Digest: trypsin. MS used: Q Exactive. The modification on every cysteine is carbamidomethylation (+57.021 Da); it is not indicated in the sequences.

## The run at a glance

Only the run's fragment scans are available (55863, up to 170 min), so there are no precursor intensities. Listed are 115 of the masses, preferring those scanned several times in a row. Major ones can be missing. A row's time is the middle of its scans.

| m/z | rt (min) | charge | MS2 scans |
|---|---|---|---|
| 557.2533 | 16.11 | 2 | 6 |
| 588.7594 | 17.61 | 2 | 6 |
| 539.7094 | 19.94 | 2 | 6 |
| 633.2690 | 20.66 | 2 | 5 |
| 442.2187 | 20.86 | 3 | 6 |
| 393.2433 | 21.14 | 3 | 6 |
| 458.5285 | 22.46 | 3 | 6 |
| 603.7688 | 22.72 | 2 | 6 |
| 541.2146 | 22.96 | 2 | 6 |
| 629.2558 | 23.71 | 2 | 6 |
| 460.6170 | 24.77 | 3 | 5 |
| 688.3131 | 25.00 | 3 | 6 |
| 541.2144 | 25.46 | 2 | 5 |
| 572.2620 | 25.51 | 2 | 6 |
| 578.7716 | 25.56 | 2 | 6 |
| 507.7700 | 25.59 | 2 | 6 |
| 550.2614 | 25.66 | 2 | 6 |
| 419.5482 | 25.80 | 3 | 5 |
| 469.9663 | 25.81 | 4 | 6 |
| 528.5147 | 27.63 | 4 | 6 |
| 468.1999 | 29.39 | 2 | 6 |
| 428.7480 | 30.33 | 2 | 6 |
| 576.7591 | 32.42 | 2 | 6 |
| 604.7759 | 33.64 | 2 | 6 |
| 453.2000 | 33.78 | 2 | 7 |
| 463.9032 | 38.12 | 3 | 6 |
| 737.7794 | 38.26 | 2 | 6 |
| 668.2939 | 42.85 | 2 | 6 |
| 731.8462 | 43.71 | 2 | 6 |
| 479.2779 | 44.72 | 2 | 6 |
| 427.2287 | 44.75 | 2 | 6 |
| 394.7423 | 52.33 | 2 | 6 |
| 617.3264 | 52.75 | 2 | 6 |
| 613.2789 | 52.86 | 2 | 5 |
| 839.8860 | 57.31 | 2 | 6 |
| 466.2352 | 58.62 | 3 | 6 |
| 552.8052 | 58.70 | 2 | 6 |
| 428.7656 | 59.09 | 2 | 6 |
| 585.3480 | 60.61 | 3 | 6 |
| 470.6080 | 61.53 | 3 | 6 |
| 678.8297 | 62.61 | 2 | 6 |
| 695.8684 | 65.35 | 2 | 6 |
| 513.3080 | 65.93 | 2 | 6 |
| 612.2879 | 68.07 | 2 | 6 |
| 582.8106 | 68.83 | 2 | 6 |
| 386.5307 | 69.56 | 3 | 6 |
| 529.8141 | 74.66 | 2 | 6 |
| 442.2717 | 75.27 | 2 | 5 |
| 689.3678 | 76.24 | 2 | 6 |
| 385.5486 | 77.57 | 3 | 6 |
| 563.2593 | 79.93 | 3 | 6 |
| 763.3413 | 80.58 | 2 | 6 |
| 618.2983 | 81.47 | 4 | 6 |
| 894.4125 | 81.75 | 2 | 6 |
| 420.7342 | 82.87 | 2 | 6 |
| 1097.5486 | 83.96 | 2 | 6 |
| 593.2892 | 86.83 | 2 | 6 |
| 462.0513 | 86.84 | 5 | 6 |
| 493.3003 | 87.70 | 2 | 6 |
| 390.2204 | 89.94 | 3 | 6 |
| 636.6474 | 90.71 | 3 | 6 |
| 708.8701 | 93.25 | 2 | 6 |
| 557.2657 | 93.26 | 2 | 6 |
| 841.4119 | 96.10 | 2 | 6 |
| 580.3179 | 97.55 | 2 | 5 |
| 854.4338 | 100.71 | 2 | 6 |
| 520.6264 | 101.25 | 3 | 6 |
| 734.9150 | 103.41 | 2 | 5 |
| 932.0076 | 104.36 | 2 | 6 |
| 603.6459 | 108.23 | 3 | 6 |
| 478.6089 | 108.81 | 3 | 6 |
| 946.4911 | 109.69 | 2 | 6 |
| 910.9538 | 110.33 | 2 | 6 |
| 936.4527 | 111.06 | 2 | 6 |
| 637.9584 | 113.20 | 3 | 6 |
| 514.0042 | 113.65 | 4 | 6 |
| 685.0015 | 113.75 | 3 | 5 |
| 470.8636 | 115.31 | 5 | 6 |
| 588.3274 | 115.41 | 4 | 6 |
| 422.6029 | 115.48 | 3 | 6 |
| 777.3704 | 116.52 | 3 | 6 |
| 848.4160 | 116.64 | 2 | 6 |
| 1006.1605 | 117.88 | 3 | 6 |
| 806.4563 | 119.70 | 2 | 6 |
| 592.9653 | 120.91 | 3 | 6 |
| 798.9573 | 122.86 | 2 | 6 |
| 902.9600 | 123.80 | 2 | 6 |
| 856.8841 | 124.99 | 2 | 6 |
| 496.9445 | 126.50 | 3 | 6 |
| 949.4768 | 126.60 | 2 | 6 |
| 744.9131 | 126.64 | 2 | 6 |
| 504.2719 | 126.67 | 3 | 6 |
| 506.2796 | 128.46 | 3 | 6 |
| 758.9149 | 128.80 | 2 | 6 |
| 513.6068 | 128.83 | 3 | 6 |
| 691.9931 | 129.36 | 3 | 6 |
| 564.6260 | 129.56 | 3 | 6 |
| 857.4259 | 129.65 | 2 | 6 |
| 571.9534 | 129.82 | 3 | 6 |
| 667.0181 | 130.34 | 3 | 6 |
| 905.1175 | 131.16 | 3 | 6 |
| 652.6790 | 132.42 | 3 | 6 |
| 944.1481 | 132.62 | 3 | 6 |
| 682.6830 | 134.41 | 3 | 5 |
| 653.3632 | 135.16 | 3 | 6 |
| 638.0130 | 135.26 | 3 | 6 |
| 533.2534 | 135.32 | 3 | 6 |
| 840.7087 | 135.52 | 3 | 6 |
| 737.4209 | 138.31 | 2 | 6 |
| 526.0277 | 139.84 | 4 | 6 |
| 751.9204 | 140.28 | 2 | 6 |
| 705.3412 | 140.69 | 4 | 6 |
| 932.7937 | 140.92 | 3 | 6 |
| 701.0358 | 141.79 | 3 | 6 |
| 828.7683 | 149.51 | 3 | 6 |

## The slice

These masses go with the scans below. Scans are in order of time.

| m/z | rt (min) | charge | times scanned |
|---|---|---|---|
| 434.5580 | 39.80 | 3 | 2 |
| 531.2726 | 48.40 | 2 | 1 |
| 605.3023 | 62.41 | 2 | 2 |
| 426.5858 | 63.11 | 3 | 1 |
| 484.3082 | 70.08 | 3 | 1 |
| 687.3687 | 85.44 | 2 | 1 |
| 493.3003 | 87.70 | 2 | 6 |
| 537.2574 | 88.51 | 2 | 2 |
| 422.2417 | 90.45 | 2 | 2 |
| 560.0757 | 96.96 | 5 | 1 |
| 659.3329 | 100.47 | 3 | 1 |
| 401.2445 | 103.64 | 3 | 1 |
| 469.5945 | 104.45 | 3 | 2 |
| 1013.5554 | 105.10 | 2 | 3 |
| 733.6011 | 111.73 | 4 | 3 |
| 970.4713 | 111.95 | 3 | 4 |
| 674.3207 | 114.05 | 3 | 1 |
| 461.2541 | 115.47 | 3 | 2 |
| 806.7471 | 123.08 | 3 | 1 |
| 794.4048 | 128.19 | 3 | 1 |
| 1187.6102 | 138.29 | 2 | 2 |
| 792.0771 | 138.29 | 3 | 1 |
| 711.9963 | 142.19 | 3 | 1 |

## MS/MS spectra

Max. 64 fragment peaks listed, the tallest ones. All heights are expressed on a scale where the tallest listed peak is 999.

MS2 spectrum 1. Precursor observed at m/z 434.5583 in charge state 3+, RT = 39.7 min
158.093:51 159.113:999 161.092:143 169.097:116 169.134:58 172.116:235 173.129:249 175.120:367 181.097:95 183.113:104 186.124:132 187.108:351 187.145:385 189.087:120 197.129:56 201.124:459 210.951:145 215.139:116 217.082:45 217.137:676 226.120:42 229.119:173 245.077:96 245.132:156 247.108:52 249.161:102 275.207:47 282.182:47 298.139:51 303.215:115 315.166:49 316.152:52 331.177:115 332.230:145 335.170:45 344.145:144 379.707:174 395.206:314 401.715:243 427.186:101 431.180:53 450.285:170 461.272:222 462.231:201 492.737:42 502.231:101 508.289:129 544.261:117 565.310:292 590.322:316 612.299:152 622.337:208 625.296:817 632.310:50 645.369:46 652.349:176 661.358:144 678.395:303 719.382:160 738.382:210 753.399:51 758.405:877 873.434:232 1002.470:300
Call: unknown

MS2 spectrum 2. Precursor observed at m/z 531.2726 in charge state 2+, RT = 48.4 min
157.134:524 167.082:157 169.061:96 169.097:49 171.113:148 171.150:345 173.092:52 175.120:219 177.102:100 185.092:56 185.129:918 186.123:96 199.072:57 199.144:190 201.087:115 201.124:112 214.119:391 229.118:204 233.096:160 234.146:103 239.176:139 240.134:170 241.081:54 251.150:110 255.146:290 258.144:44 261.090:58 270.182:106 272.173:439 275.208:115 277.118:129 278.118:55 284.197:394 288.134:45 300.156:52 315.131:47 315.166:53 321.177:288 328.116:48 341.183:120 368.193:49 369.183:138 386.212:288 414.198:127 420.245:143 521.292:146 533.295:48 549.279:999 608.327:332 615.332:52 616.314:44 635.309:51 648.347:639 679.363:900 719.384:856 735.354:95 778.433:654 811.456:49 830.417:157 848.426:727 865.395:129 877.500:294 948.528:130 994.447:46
Call: GGVEAVYNPR
Confidence: 0.99
Annotated peaks: y4 549.279; y6 719.384; y7 848.426; y5 648.347; y2 272.173; b3 214.119; y2-NH3 255.146; y3 386.212; y1 175.120; y7-H2O 830.417; b5 414.198; a3 186.123; internal VEA 300.156

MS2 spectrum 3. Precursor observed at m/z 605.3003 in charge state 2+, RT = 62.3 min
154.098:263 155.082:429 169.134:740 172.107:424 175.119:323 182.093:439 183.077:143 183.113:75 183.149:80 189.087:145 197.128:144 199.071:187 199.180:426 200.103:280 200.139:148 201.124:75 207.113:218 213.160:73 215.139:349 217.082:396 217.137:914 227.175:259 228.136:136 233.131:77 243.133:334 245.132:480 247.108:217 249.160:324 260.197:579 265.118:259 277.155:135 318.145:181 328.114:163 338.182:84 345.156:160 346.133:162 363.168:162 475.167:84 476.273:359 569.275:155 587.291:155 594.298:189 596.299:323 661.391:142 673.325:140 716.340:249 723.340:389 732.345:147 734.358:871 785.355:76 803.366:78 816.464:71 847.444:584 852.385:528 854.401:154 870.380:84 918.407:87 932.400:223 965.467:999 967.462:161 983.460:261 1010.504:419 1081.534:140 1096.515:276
Call: IMLEEQQYR
Confidence: 0.99
Annotated peaks: y7 965.467; a2 217.137; y6 852.385; b2 245.132; y5 723.340; y1 175.119; parent-H2O²⁺ 596.299; y8 1096.515; y4 594.298; b7-H2O 854.401; y2 338.182

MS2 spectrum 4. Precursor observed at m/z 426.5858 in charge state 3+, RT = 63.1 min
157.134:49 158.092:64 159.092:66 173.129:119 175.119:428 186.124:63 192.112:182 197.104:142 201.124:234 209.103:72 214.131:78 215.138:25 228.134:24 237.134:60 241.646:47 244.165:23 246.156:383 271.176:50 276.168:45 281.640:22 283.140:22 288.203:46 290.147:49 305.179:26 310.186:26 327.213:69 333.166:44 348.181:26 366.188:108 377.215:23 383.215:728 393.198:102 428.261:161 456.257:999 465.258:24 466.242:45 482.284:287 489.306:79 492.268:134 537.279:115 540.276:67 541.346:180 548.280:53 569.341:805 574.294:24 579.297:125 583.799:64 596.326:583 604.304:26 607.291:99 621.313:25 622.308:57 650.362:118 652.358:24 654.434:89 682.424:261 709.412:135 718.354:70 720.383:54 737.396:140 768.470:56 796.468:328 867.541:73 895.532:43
Call: GRLEILNVHAR
Confidence: 0.99
Annotated peaks: b4 456.257; b5 569.341; y3 383.215; y5 596.326; y1 175.119; y2 246.156; b7 796.468; y4 482.284; b6 682.424; y3²⁺ 192.112; a5 541.346; a4 428.261; b2-NH3 197.104; y6 709.412; y5-NH3 579.297; y3-NH3 366.188; a6 654.434; b2 214.131; a8 867.541; internal HA 209.103; b3 327.213; y1-NH3 158.092; internal VH 237.134; a7 768.470; y4²⁺ 241.646; b5-H2O²⁺ 276.168; b8 895.532; b3-NH3 310.186; internal LN 228.134; y4-NH3 465.258

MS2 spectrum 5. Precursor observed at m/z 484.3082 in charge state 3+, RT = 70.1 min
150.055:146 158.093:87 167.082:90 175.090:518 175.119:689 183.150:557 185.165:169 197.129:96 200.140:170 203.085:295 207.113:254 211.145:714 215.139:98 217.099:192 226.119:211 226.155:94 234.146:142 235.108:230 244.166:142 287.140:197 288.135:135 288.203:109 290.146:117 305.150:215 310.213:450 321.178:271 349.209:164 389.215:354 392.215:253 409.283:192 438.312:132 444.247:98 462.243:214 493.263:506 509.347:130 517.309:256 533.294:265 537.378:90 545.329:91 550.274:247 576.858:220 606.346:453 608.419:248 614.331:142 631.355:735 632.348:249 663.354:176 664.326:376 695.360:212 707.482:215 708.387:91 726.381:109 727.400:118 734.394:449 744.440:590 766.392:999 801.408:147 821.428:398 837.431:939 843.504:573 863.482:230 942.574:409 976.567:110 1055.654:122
Call: GIKPLVVINKVDR
Confidence: 0.99
Annotated peaks: y5 631.355; y1 175.119; y6 744.440; y7 843.504; internal PLV 310.213; y8 942.574; y3 389.215; y4 517.309; b6 608.419; y10²⁺ 576.858; b7 707.482; internal PLVV 409.283; y5-NH3 614.331; internal KPLV 438.312; b5 509.347; y9 1055.654; y2 290.146; y1-NH3 158.093

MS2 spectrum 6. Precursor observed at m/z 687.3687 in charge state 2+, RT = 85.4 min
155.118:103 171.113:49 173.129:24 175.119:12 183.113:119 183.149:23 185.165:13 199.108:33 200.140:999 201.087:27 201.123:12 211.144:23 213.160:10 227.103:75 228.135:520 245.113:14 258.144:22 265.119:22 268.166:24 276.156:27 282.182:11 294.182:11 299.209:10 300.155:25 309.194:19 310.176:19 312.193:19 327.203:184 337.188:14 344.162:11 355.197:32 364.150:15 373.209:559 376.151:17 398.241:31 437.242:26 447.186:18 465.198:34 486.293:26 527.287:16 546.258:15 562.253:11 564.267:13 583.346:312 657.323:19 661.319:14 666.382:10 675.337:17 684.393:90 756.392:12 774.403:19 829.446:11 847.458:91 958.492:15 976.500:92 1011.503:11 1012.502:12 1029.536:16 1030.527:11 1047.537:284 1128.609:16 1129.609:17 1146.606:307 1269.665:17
Call: NIVAEYTPLPEK
Confidence: 0.99
Annotated peaks: a2 200.140; y3 373.209; b2 228.135; y5 583.346; y10 1146.606; y9 1047.537; b3 327.203; y8 976.500; y7 847.458; y6 684.393; internal PE 227.103; internal VA 171.113; internal AEYT 465.198; internal TP 199.108; y3-H2O 355.197; b4 398.241; internal AE 201.087; y2 276.156; y4 486.293; internal PLPE 437.242; internal VAE 300.155; internal PL-CO 183.149; internal PL 211.144; y2-H2O 258.144; internal YT 265.119; b3-NH3 310.176; b3-H2O 309.194; internal TPL 312.193; y9-H2O 1029.536; b5 527.287; y8-H2O 958.492; internal AEY 364.150; internal IV-CO 185.165; internal TPL-H2O 294.182; y7-H2O 829.446; y6-H2O 666.382; a3 299.209; internal IV 213.160

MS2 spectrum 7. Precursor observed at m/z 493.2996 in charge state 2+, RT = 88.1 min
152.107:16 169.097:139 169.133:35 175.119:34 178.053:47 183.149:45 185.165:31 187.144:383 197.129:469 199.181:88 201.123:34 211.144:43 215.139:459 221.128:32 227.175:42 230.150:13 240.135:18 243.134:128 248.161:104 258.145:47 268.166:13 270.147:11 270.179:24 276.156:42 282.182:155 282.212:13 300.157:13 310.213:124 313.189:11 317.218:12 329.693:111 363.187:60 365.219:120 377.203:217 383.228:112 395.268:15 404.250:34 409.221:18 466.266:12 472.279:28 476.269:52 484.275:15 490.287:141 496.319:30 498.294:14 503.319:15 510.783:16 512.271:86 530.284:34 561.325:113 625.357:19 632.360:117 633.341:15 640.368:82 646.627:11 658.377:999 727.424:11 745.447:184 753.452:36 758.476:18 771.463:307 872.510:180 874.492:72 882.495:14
Call: ITLPALTEK
Confidence: 0.50
Not ruled out: ITLPAITEK, probability 0.50
The sequence fits with Ile and with Leu.
Annotated peaks (top candidate): y6 658.377; b2-H2O 197.129; b2 215.139; a2 187.144; y7 771.463; y3 377.203; y8 872.510; internal LPA 282.182; y4 490.287; internal PA 169.097; b3-H2O 310.213; y5 561.325; internal TLPA 383.228; y6²⁺ 329.693; internal PALTE 512.271; y6-H2O 640.368; y2-H2O 258.145; internal LP-CO 183.149; internal LP 211.144; y2 276.156; y7-H2O 753.452; b5 496.319; y4-H2O 472.279; internal LPAL 395.268

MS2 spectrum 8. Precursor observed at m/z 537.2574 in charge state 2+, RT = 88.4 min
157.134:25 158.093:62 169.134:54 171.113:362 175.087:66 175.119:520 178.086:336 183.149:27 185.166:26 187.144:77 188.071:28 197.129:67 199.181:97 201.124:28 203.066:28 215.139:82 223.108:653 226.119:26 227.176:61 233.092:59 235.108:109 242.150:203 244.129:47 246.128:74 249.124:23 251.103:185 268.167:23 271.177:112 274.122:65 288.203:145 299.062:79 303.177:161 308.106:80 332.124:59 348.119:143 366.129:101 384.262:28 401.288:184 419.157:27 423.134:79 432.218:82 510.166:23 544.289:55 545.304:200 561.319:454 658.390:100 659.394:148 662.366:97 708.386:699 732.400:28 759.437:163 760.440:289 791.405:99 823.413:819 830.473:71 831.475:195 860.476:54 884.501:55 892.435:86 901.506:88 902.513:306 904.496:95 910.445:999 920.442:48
Call: YSDFCIIR
Confidence: 0.99
Annotated peaks: y7 910.445; y6 823.413; y5 708.386; a2 223.108; y1 175.119; y4 561.319; b2 251.103; y3 401.288; y2 288.203; b3-H2O 348.119; y2-NH3 271.177; b3 366.129; internal II-CO 199.181; y7-H2O 892.435; internal FC 308.106; internal DFC 423.134; internal CI-CO 246.128; internal CI 274.122; y1-NH3 158.093; internal II 227.176; b2-H2O 233.092; y4-NH3 544.289; y3-NH3 384.262; internal SD 203.066; internal SDFC 510.166

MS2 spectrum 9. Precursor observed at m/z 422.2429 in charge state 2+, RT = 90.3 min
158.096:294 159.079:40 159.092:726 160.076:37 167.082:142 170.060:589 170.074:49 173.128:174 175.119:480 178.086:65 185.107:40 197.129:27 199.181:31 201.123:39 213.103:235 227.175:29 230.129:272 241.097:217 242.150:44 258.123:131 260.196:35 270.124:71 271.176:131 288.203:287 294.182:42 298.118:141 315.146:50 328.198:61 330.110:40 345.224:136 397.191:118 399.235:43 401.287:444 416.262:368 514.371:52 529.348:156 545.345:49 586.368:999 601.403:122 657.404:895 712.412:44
Call: WAGLAGIR
Confidence: 0.90
Annotated peaks: y6 586.368; y7 657.404; immonium W 159.092; y1 175.119; y4 416.262; y2 288.203; a2 230.129; y5 529.348; y3 345.224; y2-NH3 271.176; b2 258.123; y3-NH3 328.198; b3 315.146; internal AGL 242.150; y4-NH3 399.235

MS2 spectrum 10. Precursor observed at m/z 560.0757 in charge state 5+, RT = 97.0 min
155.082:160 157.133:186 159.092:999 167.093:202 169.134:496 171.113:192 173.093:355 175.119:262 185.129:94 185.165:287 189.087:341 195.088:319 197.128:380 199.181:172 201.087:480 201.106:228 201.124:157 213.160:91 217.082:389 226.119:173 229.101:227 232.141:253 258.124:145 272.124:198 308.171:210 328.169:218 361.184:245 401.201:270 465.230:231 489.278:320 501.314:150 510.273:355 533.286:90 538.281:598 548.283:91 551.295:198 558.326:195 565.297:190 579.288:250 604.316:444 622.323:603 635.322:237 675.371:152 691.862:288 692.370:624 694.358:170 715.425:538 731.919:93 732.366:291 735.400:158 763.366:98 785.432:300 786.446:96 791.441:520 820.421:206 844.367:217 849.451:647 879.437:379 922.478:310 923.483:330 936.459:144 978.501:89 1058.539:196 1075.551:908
Call: AGPM(+15.99)NKGDGIAEAWLGHPVFQDKEGR
Confidence: 0.99
Annotated peaks: immonium W 159.092; y9 1075.551; y9²⁺ 538.281; y7 879.437; y4 489.278; y6 732.366; y12²⁺ 691.862; y1 175.119; y2 232.141; y3 361.184; y11²⁺ 635.322; b9 844.367; internal LGH 308.171; y14²⁺ 820.421; b6-CH4SO 551.295; internal AEA 272.124; y9-NH3 1058.539; b3 226.119; y8 978.501

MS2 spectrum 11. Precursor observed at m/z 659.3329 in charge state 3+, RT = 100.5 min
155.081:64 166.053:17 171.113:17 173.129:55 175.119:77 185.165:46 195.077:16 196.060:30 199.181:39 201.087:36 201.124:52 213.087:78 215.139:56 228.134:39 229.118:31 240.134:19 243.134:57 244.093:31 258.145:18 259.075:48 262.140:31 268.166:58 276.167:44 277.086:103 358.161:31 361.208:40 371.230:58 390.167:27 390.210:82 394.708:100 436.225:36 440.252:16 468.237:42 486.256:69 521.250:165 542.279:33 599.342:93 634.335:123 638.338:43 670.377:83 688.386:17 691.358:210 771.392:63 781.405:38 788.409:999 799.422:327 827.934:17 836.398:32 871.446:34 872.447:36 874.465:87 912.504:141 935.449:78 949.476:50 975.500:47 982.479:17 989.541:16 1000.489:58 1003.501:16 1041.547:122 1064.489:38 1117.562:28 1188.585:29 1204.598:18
Call: no reliable match

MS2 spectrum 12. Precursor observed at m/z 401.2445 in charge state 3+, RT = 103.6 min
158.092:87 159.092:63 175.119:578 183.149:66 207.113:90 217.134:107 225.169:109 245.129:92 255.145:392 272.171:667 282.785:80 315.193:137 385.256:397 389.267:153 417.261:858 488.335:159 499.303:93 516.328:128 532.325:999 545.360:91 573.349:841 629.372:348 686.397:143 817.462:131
Call: RLFVGPFIPR
Confidence: 0.99
Annotated peaks: y4 532.325; b3 417.261; b5 573.349; y2 272.171; y1 175.119; y3 385.256; y2-NH3 255.145; y5 629.372; a4 488.335; a3 389.267; y6 686.397; y5²⁺ 315.193; b7 817.462; b4 516.328; internal PF-CO 217.134; b4-NH3 499.303; internal PF 245.129; y1-NH3 158.092

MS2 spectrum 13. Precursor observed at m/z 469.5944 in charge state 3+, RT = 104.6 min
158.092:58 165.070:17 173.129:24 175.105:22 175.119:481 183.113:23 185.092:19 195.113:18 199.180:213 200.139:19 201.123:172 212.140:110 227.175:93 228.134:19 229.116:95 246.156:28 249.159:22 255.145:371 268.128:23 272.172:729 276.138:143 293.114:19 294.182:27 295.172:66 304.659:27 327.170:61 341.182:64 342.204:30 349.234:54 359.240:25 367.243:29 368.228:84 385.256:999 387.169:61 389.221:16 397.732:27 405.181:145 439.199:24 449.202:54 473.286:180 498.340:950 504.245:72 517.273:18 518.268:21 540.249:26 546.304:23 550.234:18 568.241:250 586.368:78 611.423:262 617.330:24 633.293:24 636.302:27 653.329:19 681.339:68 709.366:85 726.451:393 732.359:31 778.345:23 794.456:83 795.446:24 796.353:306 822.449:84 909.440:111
Call: unidentified

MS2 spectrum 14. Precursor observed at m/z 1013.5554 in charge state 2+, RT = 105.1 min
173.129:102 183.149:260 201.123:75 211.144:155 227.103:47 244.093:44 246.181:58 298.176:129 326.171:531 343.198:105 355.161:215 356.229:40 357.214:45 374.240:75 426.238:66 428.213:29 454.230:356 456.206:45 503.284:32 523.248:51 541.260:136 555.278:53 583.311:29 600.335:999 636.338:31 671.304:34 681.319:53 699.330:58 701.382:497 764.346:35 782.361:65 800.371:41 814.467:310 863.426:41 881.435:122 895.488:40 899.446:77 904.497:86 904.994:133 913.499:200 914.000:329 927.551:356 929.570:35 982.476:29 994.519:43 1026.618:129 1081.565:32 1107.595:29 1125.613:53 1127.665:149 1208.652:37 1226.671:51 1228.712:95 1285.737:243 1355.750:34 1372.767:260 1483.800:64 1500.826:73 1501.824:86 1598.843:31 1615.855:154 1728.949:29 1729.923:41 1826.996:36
Call: no peptide assigned

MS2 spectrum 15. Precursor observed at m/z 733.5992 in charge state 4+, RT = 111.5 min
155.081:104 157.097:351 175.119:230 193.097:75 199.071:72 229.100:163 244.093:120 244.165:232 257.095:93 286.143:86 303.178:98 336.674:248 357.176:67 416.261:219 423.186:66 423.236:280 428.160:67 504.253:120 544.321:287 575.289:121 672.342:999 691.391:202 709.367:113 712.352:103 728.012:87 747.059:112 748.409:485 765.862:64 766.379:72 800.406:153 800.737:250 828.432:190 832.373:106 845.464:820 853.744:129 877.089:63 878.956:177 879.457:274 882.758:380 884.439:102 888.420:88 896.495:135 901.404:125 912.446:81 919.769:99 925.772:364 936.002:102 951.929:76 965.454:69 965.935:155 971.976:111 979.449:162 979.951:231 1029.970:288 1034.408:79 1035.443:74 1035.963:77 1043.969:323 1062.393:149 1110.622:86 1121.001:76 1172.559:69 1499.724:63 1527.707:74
Call: unassigned

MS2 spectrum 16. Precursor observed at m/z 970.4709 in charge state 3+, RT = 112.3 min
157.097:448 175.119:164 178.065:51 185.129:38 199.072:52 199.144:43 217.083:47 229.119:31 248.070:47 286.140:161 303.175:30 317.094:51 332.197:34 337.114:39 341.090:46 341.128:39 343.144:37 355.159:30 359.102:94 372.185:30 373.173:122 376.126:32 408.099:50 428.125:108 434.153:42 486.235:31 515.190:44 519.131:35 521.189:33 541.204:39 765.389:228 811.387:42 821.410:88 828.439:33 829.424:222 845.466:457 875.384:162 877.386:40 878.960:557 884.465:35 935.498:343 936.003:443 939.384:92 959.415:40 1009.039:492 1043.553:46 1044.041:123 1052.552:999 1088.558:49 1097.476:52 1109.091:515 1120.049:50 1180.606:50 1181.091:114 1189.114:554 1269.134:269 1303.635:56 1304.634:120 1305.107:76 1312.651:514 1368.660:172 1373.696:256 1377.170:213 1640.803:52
Call: GVESCCLSFIVQRPTSNEPGFQLQR
Confidence: 0.99
Annotated peaks: y18²⁺ 1052.552; y15²⁺ 878.960; y20²⁺ 1189.114; y19²⁺ 1109.091; y22²⁺ 1312.651; y17²⁺ 1009.039; y7 845.466; b2 157.097; y16²⁺ isotope 936.003; y16²⁺ 935.498; y21²⁺ 1269.134; y12 1373.696; y13²⁺ 765.389; y14²⁺ 829.424; y23²⁺ 1377.170; y23-NH3²⁺ 1368.660; y1 175.119; b3 286.140; y18-NH3²⁺ 1044.041; b4 373.173; y22-H2O²⁺ 1303.635; internal ES-H2O 199.072; y14-NH3 1640.803; internal SCC 408.099; y20-NH3²⁺ 1180.606; y9 1088.558; internal SC 248.070; internal ES 217.083; y18-H2O²⁺ 1043.553; b5-H2O 515.190; internal CCL 434.153; internal SCCL 521.189; y7-NH3 828.439; internal VE 229.119; y2 303.175; b4-H2O 355.159

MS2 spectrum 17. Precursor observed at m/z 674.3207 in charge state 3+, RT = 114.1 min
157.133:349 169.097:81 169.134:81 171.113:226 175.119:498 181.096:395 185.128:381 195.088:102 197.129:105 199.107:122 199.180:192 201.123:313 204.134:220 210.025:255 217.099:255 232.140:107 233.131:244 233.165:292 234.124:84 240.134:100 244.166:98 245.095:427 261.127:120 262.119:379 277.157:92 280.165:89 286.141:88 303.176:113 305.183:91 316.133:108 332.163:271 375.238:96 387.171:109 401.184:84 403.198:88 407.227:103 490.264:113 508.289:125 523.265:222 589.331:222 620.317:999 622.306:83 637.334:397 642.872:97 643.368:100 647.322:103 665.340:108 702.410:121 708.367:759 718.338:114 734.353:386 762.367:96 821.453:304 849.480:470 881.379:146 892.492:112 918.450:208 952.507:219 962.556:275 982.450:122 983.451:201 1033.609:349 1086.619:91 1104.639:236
Call: LISTCGFFITM(+15.99)NPGYAGR
Confidence: 0.90
Annotated peaks: y6 620.317; y1 175.119; y7 734.353; y5 523.265; a2 199.180; y8 881.379; y9 982.450; y3 303.176; y2 232.140

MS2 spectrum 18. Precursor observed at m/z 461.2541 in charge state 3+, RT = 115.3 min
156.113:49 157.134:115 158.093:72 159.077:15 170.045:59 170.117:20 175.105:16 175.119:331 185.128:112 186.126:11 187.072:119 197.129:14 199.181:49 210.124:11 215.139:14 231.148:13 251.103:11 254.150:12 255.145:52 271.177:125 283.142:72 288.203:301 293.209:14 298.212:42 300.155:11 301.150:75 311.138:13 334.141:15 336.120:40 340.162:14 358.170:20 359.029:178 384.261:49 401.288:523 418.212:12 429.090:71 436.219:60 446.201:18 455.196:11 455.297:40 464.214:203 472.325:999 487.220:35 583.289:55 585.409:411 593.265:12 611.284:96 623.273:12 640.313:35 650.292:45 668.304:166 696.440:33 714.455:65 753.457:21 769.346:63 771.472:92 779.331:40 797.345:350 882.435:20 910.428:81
Call: KGDYFGELALIR
Confidence: 0.99
Annotated peaks: y4 472.325; y3 401.288; y5 585.409; b7 797.345; y1 175.119; y2 288.203; b4 464.214; b6 668.304; y2-NH3 271.177; internal GE 187.072; internal LA-CO 157.134; internal LA 185.128; b5 611.284; y7 771.472; b8 910.428; b3 301.150; y1-NH3 158.093; b3-H2O 283.142; y6 714.455; a4 436.219; a5 583.289; y3-NH3 384.261; b6-H2O 650.292; internal LAL 298.212; b7-H2O 779.331; internal GDY 336.120; y4-NH3 455.297; a6 640.313; y6-H2O 696.440; y7-H2O 753.457; a8 882.435; b4-H2O 446.201; internal GE-CO 159.077; internal FGE 334.141; y5²⁺ 293.209; internal YF 311.138; b5-H2O 593.265; internal GEL 300.155; b2 186.126

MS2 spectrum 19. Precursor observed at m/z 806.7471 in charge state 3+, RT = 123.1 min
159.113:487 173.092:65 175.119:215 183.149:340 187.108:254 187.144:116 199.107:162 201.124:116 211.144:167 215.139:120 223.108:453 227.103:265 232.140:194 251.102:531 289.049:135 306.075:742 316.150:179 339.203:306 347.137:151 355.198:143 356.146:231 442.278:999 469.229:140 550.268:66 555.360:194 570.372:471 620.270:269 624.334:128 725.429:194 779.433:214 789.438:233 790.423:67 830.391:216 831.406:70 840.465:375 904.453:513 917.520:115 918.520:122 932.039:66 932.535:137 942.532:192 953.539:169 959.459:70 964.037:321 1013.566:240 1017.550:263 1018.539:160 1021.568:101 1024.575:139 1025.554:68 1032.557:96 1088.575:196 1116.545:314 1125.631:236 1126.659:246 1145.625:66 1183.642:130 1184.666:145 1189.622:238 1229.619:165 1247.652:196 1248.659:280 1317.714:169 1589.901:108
Call: none found

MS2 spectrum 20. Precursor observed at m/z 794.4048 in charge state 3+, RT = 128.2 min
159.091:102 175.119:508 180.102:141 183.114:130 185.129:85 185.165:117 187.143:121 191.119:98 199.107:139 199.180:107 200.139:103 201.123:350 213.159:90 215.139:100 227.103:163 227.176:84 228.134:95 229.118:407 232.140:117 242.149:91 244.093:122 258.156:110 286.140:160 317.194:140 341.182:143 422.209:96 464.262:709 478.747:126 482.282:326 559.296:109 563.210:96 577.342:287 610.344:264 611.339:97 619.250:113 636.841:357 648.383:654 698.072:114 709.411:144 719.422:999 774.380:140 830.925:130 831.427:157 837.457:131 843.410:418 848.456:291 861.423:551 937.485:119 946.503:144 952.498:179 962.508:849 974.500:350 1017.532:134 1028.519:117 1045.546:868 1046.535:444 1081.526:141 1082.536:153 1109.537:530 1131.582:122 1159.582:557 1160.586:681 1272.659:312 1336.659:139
Call: RTPGFSGASLANLM(+15.99)NEAAIFAAR
Confidence: 0.99
Annotated peaks: y7 719.422; b11 1045.546; y9 962.508; y4 464.262; b12 isotope 1160.586; y6 648.383; b12 1159.582; b9 861.423; y10 1109.537; y1 175.119; b9-H2O 843.410; b13²⁺ 636.841; internal SL 201.123; b10 974.500; b13 1272.659; y8 848.456; y5 577.342; y8-NH3 831.427; y3 317.194; b8 774.380; internal TP 199.107; y12 1336.659; internal SL-H2O 183.114; y16-H2O²⁺ 830.925; b10-H2O²⁺ 478.747; internal NE 244.093; b11-NH3 1028.519; b2 258.156; b5 559.296; internal NL-CO 200.139; b9-H2O²⁺ 422.209; internal NL 228.134; internal LA 185.129

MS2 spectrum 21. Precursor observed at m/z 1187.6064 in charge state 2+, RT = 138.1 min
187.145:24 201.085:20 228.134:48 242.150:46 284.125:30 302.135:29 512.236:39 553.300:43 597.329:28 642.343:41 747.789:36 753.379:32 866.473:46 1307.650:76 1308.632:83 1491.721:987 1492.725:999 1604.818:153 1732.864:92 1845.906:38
Call: AETLNLQIPSPTFEGSTGGWLR
Confidence: 0.90
Annotated peaks: y14 isotope 1492.725; y14 1491.721; y15 1604.818; y16 1732.864; y12 1307.650; internal LN 228.134; internal LQ 242.150; b8-NH3 866.473; b6 642.343; b5-NH3 512.236; b7-NH3 753.379; b3-H2O 284.125; b3 302.135; b2 201.085

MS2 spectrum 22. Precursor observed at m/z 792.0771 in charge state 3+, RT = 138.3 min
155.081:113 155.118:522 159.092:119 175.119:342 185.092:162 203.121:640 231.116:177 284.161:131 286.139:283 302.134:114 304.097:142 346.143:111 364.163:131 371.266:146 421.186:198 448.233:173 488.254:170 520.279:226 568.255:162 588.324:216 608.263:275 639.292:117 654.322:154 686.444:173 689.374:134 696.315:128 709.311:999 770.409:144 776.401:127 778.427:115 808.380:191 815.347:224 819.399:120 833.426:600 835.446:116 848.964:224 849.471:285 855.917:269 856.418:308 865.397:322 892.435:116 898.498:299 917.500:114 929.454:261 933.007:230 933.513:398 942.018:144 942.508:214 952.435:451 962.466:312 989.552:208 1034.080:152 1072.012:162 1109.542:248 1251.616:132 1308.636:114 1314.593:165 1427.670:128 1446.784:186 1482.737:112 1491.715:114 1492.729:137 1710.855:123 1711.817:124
Call: AETLNLQIPSPTFEGSTGGWLR
Confidence: 0.90
Annotated peaks: y8 833.426; y1 175.119; y9 962.466; y10 1109.542; y5 588.324; y12²⁺ 654.322; b7 770.409; y14 isotope 1492.729; y6 689.374; y7 776.401; immonium W 159.092; b3 302.134; y14 1491.715

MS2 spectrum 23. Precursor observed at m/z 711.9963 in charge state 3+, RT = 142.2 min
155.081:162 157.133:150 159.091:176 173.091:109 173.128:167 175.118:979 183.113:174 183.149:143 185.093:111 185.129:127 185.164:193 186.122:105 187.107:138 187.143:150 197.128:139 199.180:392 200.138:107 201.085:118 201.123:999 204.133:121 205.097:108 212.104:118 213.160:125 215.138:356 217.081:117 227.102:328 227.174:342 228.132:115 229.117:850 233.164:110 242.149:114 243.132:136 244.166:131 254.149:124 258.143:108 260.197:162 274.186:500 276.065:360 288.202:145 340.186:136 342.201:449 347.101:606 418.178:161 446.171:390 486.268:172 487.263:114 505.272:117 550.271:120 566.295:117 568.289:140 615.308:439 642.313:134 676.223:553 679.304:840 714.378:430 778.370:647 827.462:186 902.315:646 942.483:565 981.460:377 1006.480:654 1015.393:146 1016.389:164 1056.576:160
Call: CDAVDDPELIDLVEM(+15.99)EVR
Confidence: 0.99
Annotated peaks: y1 175.118; y5 679.304; y8 1006.480; y6 778.370; b8 902.315; b3 347.101; y8-CH4SO 942.483; b6 676.223; y2 274.186; internal LID 342.201; y5-CH4SO 615.308; y6-CH4SO 714.378; b4 446.171; b2 276.065; y7-CH4SO 827.462; y4-CH4SO 486.268; b9 isotope 1016.389; b9 1015.393; internal PEL 340.186; y4 550.271

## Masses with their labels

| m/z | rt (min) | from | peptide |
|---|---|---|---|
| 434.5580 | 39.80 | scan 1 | unknown |
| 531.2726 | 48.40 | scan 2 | GGVEAVYNPR |
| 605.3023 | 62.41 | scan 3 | IMLEEQQYR |
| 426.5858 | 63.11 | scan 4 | GRLEILNVHAR |
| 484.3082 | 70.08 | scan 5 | GIKPLVVINKVDR |
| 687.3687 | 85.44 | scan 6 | NIVAEYTPLPEK |
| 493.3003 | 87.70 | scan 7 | ITLPALTEK (I or L uncertain) |
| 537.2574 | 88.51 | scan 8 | YSDFCIIR |
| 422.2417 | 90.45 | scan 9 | WAGLAGIR |
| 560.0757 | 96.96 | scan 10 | AGPM(+15.99)NKGDGIAEAWLGHPVFQDKEGR |
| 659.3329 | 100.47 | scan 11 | unknown |
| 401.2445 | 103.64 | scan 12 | RLFVGPFIPR |
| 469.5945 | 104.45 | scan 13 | unknown |
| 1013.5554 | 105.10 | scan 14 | unknown |
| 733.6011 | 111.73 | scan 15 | unknown |
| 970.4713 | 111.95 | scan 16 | GVESCCLSFIVQRPTSNEPGFQLQR |
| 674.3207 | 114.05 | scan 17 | LISTCGFFITM(+15.99)NPGYAGR |
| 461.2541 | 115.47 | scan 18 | KGDYFGELALIR |
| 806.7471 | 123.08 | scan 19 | unknown |
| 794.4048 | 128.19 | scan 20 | RTPGFSGASLANLM(+15.99)NEAAIFAAR |
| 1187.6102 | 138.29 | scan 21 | AETLNLQIPSPTFEGSTGGWLR |
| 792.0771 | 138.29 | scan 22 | AETLNLQIPSPTFEGSTGGWLR |
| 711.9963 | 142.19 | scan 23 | CDAVDDPELIDLVEM(+15.99)EVR |